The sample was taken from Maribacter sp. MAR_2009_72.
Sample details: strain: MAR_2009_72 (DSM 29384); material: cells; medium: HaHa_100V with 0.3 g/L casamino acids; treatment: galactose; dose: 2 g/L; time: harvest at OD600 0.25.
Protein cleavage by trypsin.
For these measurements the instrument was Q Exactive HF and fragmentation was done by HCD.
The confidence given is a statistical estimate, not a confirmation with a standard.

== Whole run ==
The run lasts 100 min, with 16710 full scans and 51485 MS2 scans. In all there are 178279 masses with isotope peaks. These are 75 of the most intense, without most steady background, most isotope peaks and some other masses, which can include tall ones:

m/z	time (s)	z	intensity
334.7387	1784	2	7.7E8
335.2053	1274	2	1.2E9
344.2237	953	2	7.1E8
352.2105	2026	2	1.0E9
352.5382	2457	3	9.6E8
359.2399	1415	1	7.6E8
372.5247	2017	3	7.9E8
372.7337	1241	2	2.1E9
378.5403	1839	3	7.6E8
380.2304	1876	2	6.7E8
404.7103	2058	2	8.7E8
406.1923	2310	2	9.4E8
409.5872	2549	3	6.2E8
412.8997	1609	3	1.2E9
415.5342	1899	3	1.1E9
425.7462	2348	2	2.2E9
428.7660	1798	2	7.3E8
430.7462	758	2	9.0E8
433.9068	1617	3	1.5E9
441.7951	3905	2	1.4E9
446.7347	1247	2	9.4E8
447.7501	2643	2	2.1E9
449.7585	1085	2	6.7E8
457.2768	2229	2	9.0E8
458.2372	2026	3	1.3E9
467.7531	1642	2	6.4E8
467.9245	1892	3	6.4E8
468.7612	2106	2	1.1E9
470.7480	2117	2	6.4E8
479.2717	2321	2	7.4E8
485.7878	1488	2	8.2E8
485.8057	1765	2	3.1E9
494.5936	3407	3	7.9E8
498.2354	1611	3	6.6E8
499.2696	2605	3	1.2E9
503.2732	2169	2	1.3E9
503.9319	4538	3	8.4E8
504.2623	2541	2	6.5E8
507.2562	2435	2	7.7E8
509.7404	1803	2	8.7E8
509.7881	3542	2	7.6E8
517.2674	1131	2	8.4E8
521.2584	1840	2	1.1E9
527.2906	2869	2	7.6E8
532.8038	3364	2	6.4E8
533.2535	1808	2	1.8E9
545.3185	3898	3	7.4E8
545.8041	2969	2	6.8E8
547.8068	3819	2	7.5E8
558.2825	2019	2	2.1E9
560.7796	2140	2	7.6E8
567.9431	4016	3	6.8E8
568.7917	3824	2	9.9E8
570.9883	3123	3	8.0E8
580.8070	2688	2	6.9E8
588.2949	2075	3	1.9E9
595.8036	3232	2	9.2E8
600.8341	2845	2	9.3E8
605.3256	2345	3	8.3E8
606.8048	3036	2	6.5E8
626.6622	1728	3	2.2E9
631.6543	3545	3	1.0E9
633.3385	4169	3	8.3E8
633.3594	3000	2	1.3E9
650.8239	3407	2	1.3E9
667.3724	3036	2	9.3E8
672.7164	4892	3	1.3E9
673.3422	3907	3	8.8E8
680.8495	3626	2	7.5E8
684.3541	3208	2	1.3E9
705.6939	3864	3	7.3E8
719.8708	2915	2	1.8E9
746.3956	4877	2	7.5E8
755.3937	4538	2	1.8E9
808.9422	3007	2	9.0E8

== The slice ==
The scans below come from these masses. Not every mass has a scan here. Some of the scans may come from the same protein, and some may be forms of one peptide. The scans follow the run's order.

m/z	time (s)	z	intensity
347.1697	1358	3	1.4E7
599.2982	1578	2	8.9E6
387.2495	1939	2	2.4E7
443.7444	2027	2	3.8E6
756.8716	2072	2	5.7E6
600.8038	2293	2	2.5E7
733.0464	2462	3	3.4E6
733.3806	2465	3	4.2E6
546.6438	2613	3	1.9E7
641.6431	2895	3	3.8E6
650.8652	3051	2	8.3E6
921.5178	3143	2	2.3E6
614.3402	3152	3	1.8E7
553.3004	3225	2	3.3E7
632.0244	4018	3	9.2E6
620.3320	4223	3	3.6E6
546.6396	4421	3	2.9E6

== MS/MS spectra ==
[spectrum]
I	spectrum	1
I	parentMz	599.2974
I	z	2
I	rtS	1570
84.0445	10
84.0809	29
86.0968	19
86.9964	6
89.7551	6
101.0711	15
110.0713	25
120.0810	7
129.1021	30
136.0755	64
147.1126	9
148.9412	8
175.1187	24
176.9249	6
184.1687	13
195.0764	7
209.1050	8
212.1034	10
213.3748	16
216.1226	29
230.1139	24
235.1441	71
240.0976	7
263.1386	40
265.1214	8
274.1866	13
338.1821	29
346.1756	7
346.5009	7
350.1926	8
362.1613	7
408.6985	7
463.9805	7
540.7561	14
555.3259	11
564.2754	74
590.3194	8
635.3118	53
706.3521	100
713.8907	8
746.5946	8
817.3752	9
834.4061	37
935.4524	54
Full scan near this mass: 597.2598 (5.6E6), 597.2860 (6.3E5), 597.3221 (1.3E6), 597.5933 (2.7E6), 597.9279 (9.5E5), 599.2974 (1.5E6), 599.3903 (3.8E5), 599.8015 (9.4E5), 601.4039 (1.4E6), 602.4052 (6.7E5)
Rank 1: VYTQAAPEYR (99%)
Protein: Hydrophobic/amphiphilic exporter-1, HAE1 family (SAMN05192540_0978, A0A1H4KKJ0, Maribacter dokdonensis)
Fragment annotation: Imm-E-H2O at 84.0445 | Imm-Q at 101.0711 | Imm-Y at 136.0755 | y1 at 175.1187 | TQ-H2O internal at 212.1034 | TQ internal at 230.1139 | a2 at 235.1441 | b2 at 263.1386 | y2 at 338.1821 | b3-H2O at 346.1756 | y7-H2O^2 at 408.6985 | y9-H2O^2 at 540.7561 | y4 at 564.2754 | y5 at 635.3118 | y6 at 706.3521 | y7-NH3 at 817.3752 | y7 at 834.4061 | y8 at 935.4524

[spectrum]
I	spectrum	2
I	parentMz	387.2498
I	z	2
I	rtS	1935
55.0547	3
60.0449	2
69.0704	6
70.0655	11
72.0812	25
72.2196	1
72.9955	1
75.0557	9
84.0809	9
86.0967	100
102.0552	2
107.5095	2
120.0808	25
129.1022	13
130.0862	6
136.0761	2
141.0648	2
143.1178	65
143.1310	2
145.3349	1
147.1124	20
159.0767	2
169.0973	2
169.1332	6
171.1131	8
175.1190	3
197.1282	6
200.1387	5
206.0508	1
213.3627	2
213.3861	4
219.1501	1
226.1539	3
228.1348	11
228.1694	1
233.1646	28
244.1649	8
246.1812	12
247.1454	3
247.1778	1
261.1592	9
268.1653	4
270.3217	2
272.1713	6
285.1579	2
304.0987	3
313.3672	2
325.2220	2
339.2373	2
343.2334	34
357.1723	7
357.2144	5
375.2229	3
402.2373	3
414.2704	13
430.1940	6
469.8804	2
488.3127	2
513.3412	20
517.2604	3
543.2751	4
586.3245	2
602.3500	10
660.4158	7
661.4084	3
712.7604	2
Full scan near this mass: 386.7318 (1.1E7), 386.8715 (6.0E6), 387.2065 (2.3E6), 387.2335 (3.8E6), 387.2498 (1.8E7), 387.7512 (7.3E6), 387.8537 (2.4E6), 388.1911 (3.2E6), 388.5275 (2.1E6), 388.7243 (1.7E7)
Rank 1: IFVAPVK (99%)
Fragment annotation: Imm-P at 70.0655 | Imm-V at 72.0812 | Imm-K-NH3 at 84.0809 | Imm-L/I at 86.0967 | Imm-F at 120.0808 | y1-H2O at 129.1022 | y1-NH3 at 130.0862 | VA-CO internal at 143.1178 | y1 at 147.1124 | AP internal at 169.0973 | PV-CO internal at 169.1332 | VA internal at 171.1131 | PV internal at 197.1282 | FV-CO internal at 219.1501 | y2-H2O at 228.1694 | a2 at 233.1646 | y2 at 246.1812 | FV internal at 247.1454 | b2 at 261.1592 | VAP internal at 268.1653 | y3-H2O at 325.2220 | y3 at 343.2334 | y4 at 414.2704 | y5 at 513.3412

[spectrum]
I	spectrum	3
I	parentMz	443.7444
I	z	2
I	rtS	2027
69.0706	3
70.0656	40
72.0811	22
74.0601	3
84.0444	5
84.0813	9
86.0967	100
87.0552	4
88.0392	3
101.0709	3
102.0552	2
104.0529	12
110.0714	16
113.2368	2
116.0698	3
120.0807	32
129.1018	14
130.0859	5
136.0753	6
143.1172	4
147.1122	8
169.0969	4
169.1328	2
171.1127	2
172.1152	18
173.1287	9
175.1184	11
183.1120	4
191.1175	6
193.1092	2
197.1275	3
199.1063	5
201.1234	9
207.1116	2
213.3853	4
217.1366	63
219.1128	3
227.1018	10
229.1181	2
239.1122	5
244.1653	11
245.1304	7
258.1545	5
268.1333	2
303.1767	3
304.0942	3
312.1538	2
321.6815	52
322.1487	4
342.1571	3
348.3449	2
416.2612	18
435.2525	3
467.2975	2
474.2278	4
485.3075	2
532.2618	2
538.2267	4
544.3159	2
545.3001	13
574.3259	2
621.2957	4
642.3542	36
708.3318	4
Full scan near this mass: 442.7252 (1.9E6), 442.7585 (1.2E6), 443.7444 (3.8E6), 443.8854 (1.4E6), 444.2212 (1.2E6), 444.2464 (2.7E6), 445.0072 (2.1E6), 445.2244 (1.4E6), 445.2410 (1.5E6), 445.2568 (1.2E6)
Rank 1: MIPEIQR (99%)
Protein: Hydrophobic/amphiphilic exporter-1, HAE1 family (SAMN05192540_0978, A0A1H4KKJ0, Maribacter dokdonensis)
Fragment annotation: Imm-P at 70.0656 | Imm-E-H2O at 84.0444 | Imm-L/I at 86.0967 | Imm-Q at 101.0709 | Imm-E at 102.0552 | Imm-M at 104.0529 | y1 at 175.1184 | PE-CO internal at 199.1063 | a2 at 217.1366 | PE internal at 227.1018 | b2 at 245.1304 | y2 at 303.1767 | y5^2 at 321.6815 | y3 at 416.2612 | y4 at 545.3001 | y5 at 642.3542

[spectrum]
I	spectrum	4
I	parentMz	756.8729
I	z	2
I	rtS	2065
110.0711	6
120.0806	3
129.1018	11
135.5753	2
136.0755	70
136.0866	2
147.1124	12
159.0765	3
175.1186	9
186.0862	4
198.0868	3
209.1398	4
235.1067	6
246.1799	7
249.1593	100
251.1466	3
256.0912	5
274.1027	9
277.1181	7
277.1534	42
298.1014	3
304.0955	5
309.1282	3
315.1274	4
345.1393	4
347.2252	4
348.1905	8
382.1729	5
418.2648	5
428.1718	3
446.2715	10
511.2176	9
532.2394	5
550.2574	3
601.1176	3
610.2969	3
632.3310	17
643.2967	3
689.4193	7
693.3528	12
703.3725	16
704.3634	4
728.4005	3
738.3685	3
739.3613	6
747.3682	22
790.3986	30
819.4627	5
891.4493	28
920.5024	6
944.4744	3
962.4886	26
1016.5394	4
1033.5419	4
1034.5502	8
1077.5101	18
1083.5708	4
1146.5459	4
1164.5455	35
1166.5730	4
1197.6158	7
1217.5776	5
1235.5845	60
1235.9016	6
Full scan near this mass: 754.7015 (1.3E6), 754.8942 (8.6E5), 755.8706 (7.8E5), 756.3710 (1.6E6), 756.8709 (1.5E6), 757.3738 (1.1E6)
Rank 1: YIASDATSAGEGTIR at M+1 (98%)
Protein: Hydrophobic/amphiphilic exporter-1, HAE1 family (SAMN05192540_0978, A0A1H4KKJ0, Maribacter dokdonensis)
Fragment annotation: Imm-Y at 136.0755 | AS internal at 159.0765 | y1 at 175.1186 | a2 at 249.1593 | ASD-H2O internal at 256.0912 | ASD internal at 274.1027 | b2 at 277.1534 | AGEG internal at 315.1274 | ASDA internal at 345.1393 | b3 at 348.1905 | y4 at 446.2715 | b5-H2O at 532.2394 | y6 at 632.3310 | y7 at 703.3725 | parent-H2O^2 at 747.3682 | y8 at 790.3986 | y9 at 891.4493 | y10-H2O at 944.4744 | y10 at 962.4886 | y11 at 1077.5101 | y12-H2O at 1146.5459 | y12 at 1164.5455 | y13-H2O at 1217.5776 | y13 at 1235.5845

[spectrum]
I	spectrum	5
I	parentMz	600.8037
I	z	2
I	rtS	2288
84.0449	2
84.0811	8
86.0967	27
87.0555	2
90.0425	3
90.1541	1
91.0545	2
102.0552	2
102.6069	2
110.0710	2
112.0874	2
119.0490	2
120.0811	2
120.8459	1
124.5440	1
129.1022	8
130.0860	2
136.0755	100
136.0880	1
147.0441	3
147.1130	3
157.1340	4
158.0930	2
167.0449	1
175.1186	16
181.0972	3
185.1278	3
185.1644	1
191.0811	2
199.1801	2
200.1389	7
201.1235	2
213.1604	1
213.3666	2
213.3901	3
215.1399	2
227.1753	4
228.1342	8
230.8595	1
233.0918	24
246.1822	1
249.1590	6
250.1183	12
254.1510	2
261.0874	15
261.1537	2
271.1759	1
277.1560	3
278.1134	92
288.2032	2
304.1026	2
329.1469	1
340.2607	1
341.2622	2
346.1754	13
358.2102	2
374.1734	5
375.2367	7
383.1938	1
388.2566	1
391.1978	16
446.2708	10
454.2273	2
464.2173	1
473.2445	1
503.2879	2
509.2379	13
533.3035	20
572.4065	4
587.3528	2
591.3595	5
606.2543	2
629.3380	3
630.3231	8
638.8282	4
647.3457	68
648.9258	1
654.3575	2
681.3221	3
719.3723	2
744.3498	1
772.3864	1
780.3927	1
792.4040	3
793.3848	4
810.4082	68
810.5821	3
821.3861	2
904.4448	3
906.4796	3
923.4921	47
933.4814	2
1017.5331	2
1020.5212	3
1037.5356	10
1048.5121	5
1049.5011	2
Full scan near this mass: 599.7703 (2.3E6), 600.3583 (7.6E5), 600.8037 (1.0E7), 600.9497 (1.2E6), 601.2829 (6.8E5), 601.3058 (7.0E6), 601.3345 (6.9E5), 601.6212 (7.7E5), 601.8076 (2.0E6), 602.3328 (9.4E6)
Rank 1: YNLYNSASIR (99%)
Protein: Hydrophobic/amphiphilic exporter-1, HAE1 family (SAMN05192540_0978, A0A1H4KKJ0, Maribacter dokdonensis)
Fragment annotation: Imm-L/I at 86.0967 | Imm-N at 87.0555 | Imm-R-NH3 at 112.0874 | Imm-Y at 136.0755 | y1-NH3 at 158.0930 | y1 at 175.1186 | NL-CO internal at 200.1389 | SI internal at 201.1235 | NL internal at 228.1342 | LY-CO internal at 249.1590 | a2 at 250.1183 | b2-NH3 at 261.0874 | y2-NH3 at 271.1759 | LY internal at 277.1560 | b2 at 278.1134 | y2 at 288.2032 | y3-NH3 at 358.2102 | b3-NH3 at 374.1734 | y3 at 375.2367 | b3 at 391.1978 | y4 at 446.2708 | y5 at 533.3035 | y6-H2O at 629.3380 | y6-NH3 at 630.3231 | y6 at 647.3457 | y7-H2O at 792.4040 | y7-NH3 at 793.3848 | y7 at 810.4082 | y8 at 923.4921 | y9 at 1037.5356

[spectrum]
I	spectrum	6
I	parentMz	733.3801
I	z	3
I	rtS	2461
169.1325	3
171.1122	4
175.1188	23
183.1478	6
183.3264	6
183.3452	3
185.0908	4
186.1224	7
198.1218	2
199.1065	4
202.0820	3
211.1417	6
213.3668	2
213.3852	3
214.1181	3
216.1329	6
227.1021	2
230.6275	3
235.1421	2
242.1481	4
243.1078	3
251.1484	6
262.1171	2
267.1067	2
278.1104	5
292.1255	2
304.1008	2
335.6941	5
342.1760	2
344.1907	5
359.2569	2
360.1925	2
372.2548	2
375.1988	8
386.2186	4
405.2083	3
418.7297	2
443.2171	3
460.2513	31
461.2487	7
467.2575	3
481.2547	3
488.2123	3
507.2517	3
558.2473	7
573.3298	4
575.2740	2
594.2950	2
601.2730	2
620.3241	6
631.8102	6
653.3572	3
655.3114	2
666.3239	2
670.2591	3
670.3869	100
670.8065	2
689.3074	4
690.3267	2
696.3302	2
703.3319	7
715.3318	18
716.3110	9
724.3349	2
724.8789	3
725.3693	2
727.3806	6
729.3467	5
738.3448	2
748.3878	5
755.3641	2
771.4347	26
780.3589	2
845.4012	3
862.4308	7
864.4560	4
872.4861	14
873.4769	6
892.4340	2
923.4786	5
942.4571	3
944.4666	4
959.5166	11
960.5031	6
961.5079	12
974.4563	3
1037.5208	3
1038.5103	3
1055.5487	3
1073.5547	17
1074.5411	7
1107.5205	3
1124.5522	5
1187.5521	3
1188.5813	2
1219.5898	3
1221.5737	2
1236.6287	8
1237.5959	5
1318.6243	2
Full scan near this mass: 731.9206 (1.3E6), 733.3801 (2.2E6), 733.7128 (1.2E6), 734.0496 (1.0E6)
Rank 1: SKQYLQNVYNSTTPLPTSR at M+1 (99%)
Fragment annotation: y1 at 175.1188 | PL-CO internal at 183.1478 | NV-CO internal at 186.1224 | b2-H2O at 198.1218 | b2-NH3 at 199.1065 | NS internal at 202.0820 | PL internal at 211.1417 | NV internal at 214.1181 | b2 at 216.1329 | y4^2 at 230.6275 | LQ internal at 242.1481 | QN internal at 243.1078 | YN internal at 278.1104 | QY internal at 292.1255 | y6^2 at 335.6941 | QNV internal at 342.1760 | b3 at 344.1907 | y7^2 at 386.2186 | QYL internal at 405.2083 | y4-NH3 at 443.2171 | y4 at 460.2513 | b8^2 at 481.2547 | b4 at 507.2517 | y5 at 573.3298 | y6-NH3 at 653.3572 | y6 at 670.3869 | y13^2 at 725.3693 | parent-NH3^3 at 727.3806 | b6 at 748.3878 | b13-H2O^2 at 755.3641 | y7 at 771.4347 | b7-NH3 at 845.4012 | b7 at 862.4308 | y8 at 872.4861 | b8-NH3 at 944.4666 | y9 at 959.5166 | b8 at 961.5079 | y18^2 at 1055.5487 | y10 at 1073.5547 | b9 at 1124.5522 | y11-NH3 at 1219.5898 | b10-NH3 at 1221.5737 | y11 at 1236.6287

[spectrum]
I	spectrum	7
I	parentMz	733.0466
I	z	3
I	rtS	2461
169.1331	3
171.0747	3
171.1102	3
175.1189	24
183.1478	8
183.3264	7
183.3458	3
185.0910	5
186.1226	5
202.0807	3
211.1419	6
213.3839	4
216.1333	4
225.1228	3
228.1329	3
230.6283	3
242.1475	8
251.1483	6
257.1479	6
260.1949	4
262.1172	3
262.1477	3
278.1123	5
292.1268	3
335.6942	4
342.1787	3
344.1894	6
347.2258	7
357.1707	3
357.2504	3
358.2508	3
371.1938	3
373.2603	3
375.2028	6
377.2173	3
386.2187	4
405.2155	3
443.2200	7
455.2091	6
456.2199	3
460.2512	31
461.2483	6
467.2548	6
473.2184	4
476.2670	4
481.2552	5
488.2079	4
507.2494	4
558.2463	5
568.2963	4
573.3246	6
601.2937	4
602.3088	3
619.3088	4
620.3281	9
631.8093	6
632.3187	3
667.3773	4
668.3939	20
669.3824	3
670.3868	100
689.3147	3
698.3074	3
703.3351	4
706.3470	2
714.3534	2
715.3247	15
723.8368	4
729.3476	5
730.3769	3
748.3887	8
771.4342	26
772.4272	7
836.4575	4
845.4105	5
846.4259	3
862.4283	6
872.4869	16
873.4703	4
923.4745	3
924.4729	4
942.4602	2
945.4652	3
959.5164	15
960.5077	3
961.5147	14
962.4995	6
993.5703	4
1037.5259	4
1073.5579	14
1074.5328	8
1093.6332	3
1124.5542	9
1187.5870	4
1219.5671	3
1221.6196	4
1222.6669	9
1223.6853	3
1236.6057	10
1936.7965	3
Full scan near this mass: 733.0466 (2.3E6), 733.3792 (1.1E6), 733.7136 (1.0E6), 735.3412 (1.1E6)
Rank 1: SKQYLQNVYNSTTPLPTSR (99%)
Fragment annotation: y1 at 175.1189 | PL-CO internal at 183.1478 | NS internal at 202.0807 | PL internal at 211.1419 | b2 at 216.1333 | y4^2 at 230.6283 | LQ internal at 242.1475 | y2 at 262.1477 | YN internal at 278.1123 | QY internal at 292.1268 | y6^2 at 335.6942 | b3 at 344.1894 | y7-H2O^2 at 377.2173 | y7^2 at 386.2187 | y4-NH3 at 443.2200 | y4 at 460.2512 | b8^2 at 481.2552 | b4 at 507.2494 | y5 at 573.3246 | b5 at 620.3281 | y6 at 670.3868 | b6-H2O at 730.3769 | b6 at 748.3887 | y7 at 771.4342 | b7-NH3 at 845.4105 | b7 at 862.4283 | y8 at 872.4869 | y9 at 959.5164 | b8 at 961.5147 | y10 at 1073.5579 | b9 at 1124.5542 | y11-NH3 at 1219.5671 | y11 at 1236.6057

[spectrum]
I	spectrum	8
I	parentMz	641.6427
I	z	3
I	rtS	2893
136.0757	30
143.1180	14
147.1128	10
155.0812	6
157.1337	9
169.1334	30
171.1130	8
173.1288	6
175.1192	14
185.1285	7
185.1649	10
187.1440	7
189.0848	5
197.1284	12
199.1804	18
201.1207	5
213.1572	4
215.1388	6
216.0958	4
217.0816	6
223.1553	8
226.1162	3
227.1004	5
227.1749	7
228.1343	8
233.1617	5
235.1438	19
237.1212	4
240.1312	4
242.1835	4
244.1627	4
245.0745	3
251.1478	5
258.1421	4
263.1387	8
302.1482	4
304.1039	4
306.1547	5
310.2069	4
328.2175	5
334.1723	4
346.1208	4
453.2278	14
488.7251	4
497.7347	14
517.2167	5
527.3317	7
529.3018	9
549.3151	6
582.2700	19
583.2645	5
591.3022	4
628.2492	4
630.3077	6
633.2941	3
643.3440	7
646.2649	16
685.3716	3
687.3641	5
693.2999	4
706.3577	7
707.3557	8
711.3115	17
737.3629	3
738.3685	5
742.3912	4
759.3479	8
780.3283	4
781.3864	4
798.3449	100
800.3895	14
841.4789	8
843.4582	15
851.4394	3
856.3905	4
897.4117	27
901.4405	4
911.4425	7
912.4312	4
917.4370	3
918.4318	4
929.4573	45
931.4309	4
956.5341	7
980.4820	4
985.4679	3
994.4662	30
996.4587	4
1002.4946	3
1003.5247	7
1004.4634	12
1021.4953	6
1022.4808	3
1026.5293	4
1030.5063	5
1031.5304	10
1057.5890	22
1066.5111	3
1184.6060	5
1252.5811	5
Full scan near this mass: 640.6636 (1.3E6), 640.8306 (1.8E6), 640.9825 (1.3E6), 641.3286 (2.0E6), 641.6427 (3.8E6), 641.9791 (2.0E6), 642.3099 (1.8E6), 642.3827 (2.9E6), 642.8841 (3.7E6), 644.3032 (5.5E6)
Rank 1: GLIKGESDEPVSEEFMR (99%)
Protein: Hydrophobic/amphiphilic exporter-1, HAE1 family (SAMN05192540_0978, A0A1H4KKJ0, Maribacter dokdonensis)
Fragment annotation: a2 at 143.1180 | b2 at 171.1130 | y1 at 175.1192 | y3 at 453.2278 | y8^2 at 497.7347 | y4 at 582.2700 | y5-H2O at 693.2999 | y5 at 711.3115 | y6-H2O at 780.3283 | y6 at 798.3449 | y7 at 897.4117 | b9-H2O at 911.4425 | b9-NH3 at 912.4312 | b9 at 929.4573 | y8 at 994.4662
Likely interfering peptide: IITLTVNPAVDK (2+), giving y1 at 147.1128 | b2 at 227.1749 | y5 at 529.3018 | y6 at 643.3440 | y8 at 843.4582 | y10 at 1057.5890

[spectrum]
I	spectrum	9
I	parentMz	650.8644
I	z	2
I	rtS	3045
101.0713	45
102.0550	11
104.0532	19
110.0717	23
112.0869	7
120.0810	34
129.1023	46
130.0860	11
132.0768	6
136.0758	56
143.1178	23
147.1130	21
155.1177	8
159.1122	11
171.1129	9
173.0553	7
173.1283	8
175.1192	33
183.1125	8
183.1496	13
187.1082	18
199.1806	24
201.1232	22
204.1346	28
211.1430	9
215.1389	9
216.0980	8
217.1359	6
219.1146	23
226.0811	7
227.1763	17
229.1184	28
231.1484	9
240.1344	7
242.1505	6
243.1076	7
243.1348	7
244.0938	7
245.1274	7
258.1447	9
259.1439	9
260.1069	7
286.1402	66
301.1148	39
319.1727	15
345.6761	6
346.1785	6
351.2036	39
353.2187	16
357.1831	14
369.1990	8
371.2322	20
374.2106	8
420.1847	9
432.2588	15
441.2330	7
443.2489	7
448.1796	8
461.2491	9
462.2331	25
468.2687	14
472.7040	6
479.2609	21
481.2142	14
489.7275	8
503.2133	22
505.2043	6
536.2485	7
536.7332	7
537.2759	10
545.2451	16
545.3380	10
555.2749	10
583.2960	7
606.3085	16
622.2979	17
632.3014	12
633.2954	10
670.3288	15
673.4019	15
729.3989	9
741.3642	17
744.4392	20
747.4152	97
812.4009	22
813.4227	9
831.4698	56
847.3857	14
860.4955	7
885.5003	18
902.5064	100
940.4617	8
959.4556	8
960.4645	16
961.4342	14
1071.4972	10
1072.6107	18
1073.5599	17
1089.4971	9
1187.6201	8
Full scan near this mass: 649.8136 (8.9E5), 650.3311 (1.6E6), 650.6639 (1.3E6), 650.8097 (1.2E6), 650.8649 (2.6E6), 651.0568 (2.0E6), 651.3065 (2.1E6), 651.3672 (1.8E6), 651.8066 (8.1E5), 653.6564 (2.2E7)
Rank 1: IDGIASAQILGSR (99%)
Protein: Hydrophobic/amphiphilic exporter-1, HAE1 family (SAMN05192540_0978, A0A1H4KKJ0, Maribacter dokdonensis)
Fragment annotation: Imm-Q at 101.0713 | Imm-R-NH3 at 112.0869 | y1 at 175.1192 | a2 at 201.1232 | b2 at 229.1184 | GIA internal at 242.1505 | y2-NH3 at 245.1274 | a3 at 258.1447 | b3 at 286.1402 | y3 at 319.1727 | ILGS internal at 371.2322 | y4 at 432.2588 | y5 at 545.3380 | y6 at 673.4019 | y7 at 744.4392 | y8 at 831.4698 | y9 at 902.5064 | y11 at 1072.6107

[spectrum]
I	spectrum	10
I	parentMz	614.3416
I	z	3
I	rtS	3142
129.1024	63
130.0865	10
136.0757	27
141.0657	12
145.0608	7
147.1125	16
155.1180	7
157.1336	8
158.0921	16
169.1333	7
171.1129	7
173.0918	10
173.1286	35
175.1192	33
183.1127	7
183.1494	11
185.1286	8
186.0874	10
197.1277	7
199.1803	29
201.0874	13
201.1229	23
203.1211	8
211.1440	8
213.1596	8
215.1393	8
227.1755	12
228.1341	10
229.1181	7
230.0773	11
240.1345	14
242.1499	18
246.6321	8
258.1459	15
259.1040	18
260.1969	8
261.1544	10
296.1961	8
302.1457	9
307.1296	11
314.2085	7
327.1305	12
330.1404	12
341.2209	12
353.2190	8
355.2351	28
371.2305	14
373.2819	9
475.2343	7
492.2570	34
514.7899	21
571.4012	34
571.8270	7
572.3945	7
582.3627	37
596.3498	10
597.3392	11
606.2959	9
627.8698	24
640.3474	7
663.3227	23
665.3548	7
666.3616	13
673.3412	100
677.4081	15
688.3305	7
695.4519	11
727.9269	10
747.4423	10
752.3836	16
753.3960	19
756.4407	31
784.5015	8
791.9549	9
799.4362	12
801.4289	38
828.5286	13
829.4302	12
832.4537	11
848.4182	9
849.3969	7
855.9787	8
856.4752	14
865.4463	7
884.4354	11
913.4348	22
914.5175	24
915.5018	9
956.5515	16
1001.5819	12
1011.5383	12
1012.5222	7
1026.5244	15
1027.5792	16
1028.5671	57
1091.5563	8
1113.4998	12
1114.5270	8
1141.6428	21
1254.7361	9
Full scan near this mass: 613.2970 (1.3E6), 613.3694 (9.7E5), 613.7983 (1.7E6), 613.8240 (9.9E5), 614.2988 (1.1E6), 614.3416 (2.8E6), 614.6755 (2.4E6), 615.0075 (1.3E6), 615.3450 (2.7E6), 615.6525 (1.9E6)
Rank 1: GSNAGTVLINLKPWSQR (99%)
Protein: Hydrophobic/amphiphilic exporter-1, HAE1 family (SAMN05192540_0978, A0A1H4KKJ0, Maribacter dokdonensis)
Fragment annotation: b2 at 145.0608 | y1-NH3 at 158.0921 | y1 at 175.1192 | GTV-H2O internal at 240.1345 | GTV internal at 258.1459 | b3 at 259.1040 | TVL-H2O internal at 296.1961 | a4 at 302.1457 | TVL internal at 314.2085 | b4 at 330.1404 | LIN internal at 341.2209 | GTVL internal at 371.2305 | y8^2 at 514.7899 | y10^2 at 627.8698 | y5 at 673.3412 | y11^2 at 677.4081 | y12^2 at 727.9269 | y13-H2O^2 at 747.4423 | y13^2 at 756.4407 | y14^2 at 791.9549 | y6 at 801.4289 | y7 at 914.5175 | y8-NH3 at 1011.5383 | y8 at 1028.5671 | y9 at 1141.6428 | y10 at 1254.7361

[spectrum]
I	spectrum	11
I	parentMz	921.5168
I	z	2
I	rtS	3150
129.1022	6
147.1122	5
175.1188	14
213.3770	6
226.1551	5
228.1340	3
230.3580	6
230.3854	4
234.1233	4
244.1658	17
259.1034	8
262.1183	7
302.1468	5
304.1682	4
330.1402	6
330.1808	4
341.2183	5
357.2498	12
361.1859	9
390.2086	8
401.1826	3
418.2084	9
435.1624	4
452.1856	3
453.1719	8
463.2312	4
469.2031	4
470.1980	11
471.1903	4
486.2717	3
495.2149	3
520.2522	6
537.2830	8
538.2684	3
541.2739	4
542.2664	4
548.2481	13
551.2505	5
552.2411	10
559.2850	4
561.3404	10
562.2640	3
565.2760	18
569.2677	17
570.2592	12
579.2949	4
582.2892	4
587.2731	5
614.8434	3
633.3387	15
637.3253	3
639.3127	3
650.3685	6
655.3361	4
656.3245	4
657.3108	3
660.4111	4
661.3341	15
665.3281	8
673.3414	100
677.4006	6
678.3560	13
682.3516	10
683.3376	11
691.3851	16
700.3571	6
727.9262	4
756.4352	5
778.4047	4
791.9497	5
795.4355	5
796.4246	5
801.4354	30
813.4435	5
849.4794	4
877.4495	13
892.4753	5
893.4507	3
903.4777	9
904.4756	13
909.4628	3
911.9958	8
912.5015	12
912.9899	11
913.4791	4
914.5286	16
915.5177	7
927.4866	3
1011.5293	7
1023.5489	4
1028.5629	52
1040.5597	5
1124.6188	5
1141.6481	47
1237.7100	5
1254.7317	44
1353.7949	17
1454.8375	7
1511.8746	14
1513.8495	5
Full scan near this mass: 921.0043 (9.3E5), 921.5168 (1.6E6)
Rank 1: GSNAGTVLINLKPWSQR at M+1 (90%)
Protein: Hydrophobic/amphiphilic exporter-1, HAE1 family (SAMN05192540_0978, A0A1H4KKJ0, Maribacter dokdonensis)
Fragment annotation: y1 at 175.1188 | KP internal at 226.1551 | IN internal at 228.1340 | b3 at 259.1034 | a4 at 302.1468 | b4 at 330.1402 | LIN internal at 341.2183 | y3 at 390.2086 | b6-H2O at 470.1980 | a7 at 559.2850 | b7-H2O at 569.2677 | b7 at 587.2731 | y5-H2O at 655.3361 | y5 at 673.3414 | y11^2 at 677.4006 | b8-H2O at 682.3516 | b8-NH3 at 683.3376 | b8 at 700.3571 | y12^2 at 727.9262 | y13^2 at 756.4352 | y14^2 at 791.9497 | b9-H2O at 795.4355 | b9-NH3 at 796.4246 | y6 at 801.4354 | b9 at 813.4435 | parent-H2O^2 at 911.9958 | parent-NH3^2 at 912.5015 | y7 at 914.5286 | b10 at 927.4866 | y8-NH3 at 1011.5293 | b11-NH3 at 1023.5489 | y8 at 1028.5629 | b11 at 1040.5597 | y9-NH3 at 1124.6188 | y9 at 1141.6481 | y10-NH3 at 1237.7100 | y10 at 1254.7317 | y11 at 1353.7949 | y12 at 1454.8375 | y13 at 1511.8746

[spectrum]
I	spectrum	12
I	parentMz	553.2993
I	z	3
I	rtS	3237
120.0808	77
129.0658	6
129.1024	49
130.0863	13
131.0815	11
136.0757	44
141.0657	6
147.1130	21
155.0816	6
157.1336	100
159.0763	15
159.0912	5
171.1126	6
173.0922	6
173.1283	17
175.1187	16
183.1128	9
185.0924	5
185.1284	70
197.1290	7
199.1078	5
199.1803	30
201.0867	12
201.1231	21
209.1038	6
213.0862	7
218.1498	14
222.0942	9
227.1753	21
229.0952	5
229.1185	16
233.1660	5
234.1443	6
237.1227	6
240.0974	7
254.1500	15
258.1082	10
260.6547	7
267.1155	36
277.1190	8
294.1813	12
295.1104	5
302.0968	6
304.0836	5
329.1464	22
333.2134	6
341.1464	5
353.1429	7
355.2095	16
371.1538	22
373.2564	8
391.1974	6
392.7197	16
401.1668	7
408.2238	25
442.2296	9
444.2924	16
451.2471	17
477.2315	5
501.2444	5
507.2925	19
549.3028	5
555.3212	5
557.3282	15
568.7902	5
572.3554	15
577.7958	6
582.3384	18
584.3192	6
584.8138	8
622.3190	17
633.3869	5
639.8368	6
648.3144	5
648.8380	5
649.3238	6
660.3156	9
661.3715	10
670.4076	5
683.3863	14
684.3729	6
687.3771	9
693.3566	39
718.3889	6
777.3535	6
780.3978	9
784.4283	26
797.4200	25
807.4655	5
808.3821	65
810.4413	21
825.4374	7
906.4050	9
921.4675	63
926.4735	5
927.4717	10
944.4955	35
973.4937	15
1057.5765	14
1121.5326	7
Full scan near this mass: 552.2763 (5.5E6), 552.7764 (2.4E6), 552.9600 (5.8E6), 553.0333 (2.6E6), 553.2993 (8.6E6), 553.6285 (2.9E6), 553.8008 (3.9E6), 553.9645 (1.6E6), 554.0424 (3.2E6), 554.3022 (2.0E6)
Rank 1: IIFEPGTDPDQAVVR at M+1 (90%)
Protein: Hydrophobic/amphiphilic exporter-1, HAE1 family (SAMN05192540_0978, A0A1H4KKJ0, Maribacter dokdonensis)
Fragment annotation: Imm-F at 120.0808 | y1 at 175.1187 | a2 at 199.1803 | b2 at 227.1753 | y3 at 373.2564 | y7^2 at 392.7197 | y4 at 444.2924 | y5-NH3 at 555.3212 | y11-H2O^2 at 568.7902 | y5 at 572.3554 | y11^2 at 577.7958 | y6 at 687.3771 | y7 at 784.4283
Likely interfering peptide: ASIAEQLFNTNIHAK (3+), giving y1 at 147.1130 | b2 at 159.0763 | y2 at 218.1498 | y3 at 355.2095 | y5 at 582.3384 | y6 at 683.3863 | y8 at 944.4955 | y9 at 1057.5765

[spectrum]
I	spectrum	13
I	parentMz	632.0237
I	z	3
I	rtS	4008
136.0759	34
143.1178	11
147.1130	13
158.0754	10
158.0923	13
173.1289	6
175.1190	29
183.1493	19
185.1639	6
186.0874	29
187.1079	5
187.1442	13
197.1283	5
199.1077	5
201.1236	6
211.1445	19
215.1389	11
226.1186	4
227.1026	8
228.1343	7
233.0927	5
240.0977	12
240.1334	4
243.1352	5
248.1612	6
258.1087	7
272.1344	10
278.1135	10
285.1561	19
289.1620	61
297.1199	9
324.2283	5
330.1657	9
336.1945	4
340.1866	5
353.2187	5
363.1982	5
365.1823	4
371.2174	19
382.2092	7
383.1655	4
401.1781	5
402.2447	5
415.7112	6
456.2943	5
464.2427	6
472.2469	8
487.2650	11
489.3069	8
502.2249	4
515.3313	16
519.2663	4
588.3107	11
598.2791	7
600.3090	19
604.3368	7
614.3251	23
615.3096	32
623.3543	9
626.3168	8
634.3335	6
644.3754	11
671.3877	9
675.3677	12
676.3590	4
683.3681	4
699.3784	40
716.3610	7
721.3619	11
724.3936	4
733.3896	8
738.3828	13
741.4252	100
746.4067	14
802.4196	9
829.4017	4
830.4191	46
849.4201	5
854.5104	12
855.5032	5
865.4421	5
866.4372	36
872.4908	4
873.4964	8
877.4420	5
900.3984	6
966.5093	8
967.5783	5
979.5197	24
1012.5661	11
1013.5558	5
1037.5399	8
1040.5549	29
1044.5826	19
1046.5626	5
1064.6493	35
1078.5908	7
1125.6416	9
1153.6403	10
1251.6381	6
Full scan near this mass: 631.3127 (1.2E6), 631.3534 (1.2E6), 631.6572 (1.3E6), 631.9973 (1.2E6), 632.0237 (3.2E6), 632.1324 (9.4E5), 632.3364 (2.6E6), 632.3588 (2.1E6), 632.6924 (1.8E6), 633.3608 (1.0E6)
Rank 1: TRVDQVMPLLPELVQR (99%)
Protein: Hydrophobic/amphiphilic exporter-1, HAE1 family (SAMN05192540_0978, A0A1H4KKJ0, Maribacter dokdonensis)
Fragment annotation: y1-NH3 at 158.0923 | y1 at 175.1190 | PLL internal at 324.2283 | LPE internal at 340.1866 | y6^2 at 371.2174 | y3 at 402.2447 | b7^2 at 415.7112 | b8^2 at 464.2427 | b4 at 472.2469 | y4 at 515.3313 | b5 at 600.3090 | y5 at 644.3754 | a6 at 671.3877 | b6 at 699.3784 | y6-NH3 at 724.3936 | y6 at 741.4252 | a7 at 802.4196 | b7 at 830.4191 | y7 at 854.5104 | a9 at 1012.5661 | b9 at 1040.5549 | y9 at 1064.6493 | a10 at 1125.6416 | b10 at 1153.6403

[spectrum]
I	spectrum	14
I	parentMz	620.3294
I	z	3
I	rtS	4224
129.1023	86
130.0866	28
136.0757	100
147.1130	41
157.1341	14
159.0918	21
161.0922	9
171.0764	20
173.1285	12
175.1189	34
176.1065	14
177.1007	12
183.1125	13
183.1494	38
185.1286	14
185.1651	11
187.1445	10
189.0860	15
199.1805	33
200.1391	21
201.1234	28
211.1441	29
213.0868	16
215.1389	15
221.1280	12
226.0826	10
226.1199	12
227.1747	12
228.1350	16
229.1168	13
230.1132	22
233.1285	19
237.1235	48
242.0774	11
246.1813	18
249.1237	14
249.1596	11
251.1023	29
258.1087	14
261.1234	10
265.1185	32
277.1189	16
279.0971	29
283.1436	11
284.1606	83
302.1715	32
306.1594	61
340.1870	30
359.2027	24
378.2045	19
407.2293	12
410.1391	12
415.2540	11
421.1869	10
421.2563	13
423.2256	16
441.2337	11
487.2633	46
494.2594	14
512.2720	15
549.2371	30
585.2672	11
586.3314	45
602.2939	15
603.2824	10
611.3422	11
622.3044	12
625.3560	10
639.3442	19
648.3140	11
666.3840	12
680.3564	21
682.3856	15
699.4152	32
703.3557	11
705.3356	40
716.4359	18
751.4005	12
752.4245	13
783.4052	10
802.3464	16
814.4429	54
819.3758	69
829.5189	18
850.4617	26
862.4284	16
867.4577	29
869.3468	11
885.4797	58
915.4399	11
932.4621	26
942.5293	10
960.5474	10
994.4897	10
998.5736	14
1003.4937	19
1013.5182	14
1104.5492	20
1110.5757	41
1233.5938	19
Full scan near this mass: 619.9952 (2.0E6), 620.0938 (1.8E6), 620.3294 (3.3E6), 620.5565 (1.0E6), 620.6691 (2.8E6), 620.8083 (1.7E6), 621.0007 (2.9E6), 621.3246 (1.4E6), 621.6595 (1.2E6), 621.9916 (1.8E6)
Rank 1: STLIPLETAINGVQDMR at M+1 (99%)
Protein: Hydrophobic/amphiphilic exporter-1, HAE1 family (SAMN05192540_0978, A0A1H4KKJ0, Maribacter dokdonensis)
Fragment annotation: a2 at 161.0922 | b2-H2O at 171.0764 | y1 at 175.1189 | b2 at 189.0860 | b3-H2O at 284.1606 | b3 at 302.1715 | y2 at 306.1594 | PLE internal at 340.1870 | b4 at 415.2540 | y3 at 421.1869 | PLET internal at 441.2337 | PLETA internal at 512.2720 | PLETAI internal at 625.3560 | y5 at 648.3140 | y6 at 705.3356 | y7-NH3 at 802.3464 | y7 at 819.3758 | y8-NH3 at 915.4399 | y8 at 932.4621 | y9 at 1003.4937 | y10 at 1104.5492 | y11 at 1233.5938

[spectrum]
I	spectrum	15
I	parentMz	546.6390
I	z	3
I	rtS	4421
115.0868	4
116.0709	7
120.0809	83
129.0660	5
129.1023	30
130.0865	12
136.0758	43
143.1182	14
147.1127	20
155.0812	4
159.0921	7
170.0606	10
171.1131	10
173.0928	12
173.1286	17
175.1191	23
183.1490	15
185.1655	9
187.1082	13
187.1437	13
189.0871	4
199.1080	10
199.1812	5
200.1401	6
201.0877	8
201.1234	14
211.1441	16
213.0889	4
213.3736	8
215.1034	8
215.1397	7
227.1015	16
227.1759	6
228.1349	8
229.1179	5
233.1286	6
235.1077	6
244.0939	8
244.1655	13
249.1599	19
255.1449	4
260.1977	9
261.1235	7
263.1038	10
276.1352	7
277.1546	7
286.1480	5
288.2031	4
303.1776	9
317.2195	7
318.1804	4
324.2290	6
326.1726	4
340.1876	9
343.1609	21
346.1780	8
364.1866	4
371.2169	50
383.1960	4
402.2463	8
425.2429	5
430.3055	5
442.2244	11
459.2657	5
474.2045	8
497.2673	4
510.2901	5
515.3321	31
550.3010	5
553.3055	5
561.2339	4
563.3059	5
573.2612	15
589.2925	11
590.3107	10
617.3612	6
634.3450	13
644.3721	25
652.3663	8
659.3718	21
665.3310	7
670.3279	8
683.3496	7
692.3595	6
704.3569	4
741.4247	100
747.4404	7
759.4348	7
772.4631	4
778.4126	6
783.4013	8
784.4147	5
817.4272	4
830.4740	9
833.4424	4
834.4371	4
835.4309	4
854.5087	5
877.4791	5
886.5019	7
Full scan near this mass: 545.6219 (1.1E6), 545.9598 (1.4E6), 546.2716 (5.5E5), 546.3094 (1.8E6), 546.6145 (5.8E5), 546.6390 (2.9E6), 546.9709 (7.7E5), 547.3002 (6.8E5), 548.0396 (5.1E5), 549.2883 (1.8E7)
Rank 1: VDQVMPLLPELVQR at M+1 (99%)
Protein: Hydrophobic/amphiphilic exporter-1, HAE1 family (SAMN05192540_0978, A0A1H4KKJ0, Maribacter dokdonensis)
Fragment annotation: y1 at 175.1191 | a2 at 187.1082 | b2 at 215.1034 | y2-NH3 at 286.1480 | y2 at 303.1776 | PLL internal at 324.2290 | LPE internal at 340.1876 | b3 at 343.1609 | y6^2 at 371.2169 | y3 at 402.2463 | b4 at 442.2244 | DQVM internal at 474.2045 | y4 at 515.3321 | y5 at 644.3721 | b6 at 670.3279 | y6 at 741.4247 | b7 at 783.4013 | y7 at 854.5087

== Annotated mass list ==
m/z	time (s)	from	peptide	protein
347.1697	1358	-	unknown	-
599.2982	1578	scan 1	VYTQAAPEYR	Hydrophobic/amphiphilic exporter-1, HAE1 family (A0A1H4KKJ0)
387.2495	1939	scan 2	IFVAPVK	-
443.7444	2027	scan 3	MIPEIQR	Hydrophobic/amphiphilic exporter-1, HAE1 family (A0A1H4KKJ0)
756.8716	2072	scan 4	YIASDATSAGEGTIR at M+1	Hydrophobic/amphiphilic exporter-1, HAE1 family (A0A1H4KKJ0)
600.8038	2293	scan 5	YNLYNSASIR	Hydrophobic/amphiphilic exporter-1, HAE1 family (A0A1H4KKJ0)
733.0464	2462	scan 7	SKQYLQNVYNSTTPLPTSR	-
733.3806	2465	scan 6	SKQYLQNVYNSTTPLPTSR at M+1	-
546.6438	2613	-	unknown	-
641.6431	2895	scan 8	GLIKGESDEPVSEEFMR	Hydrophobic/amphiphilic exporter-1, HAE1 family (A0A1H4KKJ0)
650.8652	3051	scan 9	IDGIASAQILGSR	Hydrophobic/amphiphilic exporter-1, HAE1 family (A0A1H4KKJ0)
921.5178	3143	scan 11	GSNAGTVLINLKPWSQR at M+1	Hydrophobic/amphiphilic exporter-1, HAE1 family (A0A1H4KKJ0)
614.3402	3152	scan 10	GSNAGTVLINLKPWSQR	Hydrophobic/amphiphilic exporter-1, HAE1 family (A0A1H4KKJ0)
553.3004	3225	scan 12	IIFEPGTDPDQAVVR at M+1	Hydrophobic/amphiphilic exporter-1, HAE1 family (A0A1H4KKJ0)
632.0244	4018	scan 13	TRVDQVMPLLPELVQR	Hydrophobic/amphiphilic exporter-1, HAE1 family (A0A1H4KKJ0)
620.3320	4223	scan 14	STLIPLETAINGVQDMR at M+1	Hydrophobic/amphiphilic exporter-1, HAE1 family (A0A1H4KKJ0)
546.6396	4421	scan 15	VDQVMPLLPELVQR at M+1	Hydrophobic/amphiphilic exporter-1, HAE1 family (A0A1H4KKJ0)

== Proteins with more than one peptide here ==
- Scans 1, 3, 4, 5, 8, 9, 10, 11, 12, 13, 14 and 15: 11 peptides of Hydrophobic/amphiphilic exporter-1, HAE1 family (SAMN05192540_0978, A0A1H4KKJ0, Maribacter dokdonensis). These scans cover residues 60-106, 109-124, 162-181, 623-639, 769-778, 817-826 and 1035-1051 of its 1080 residues.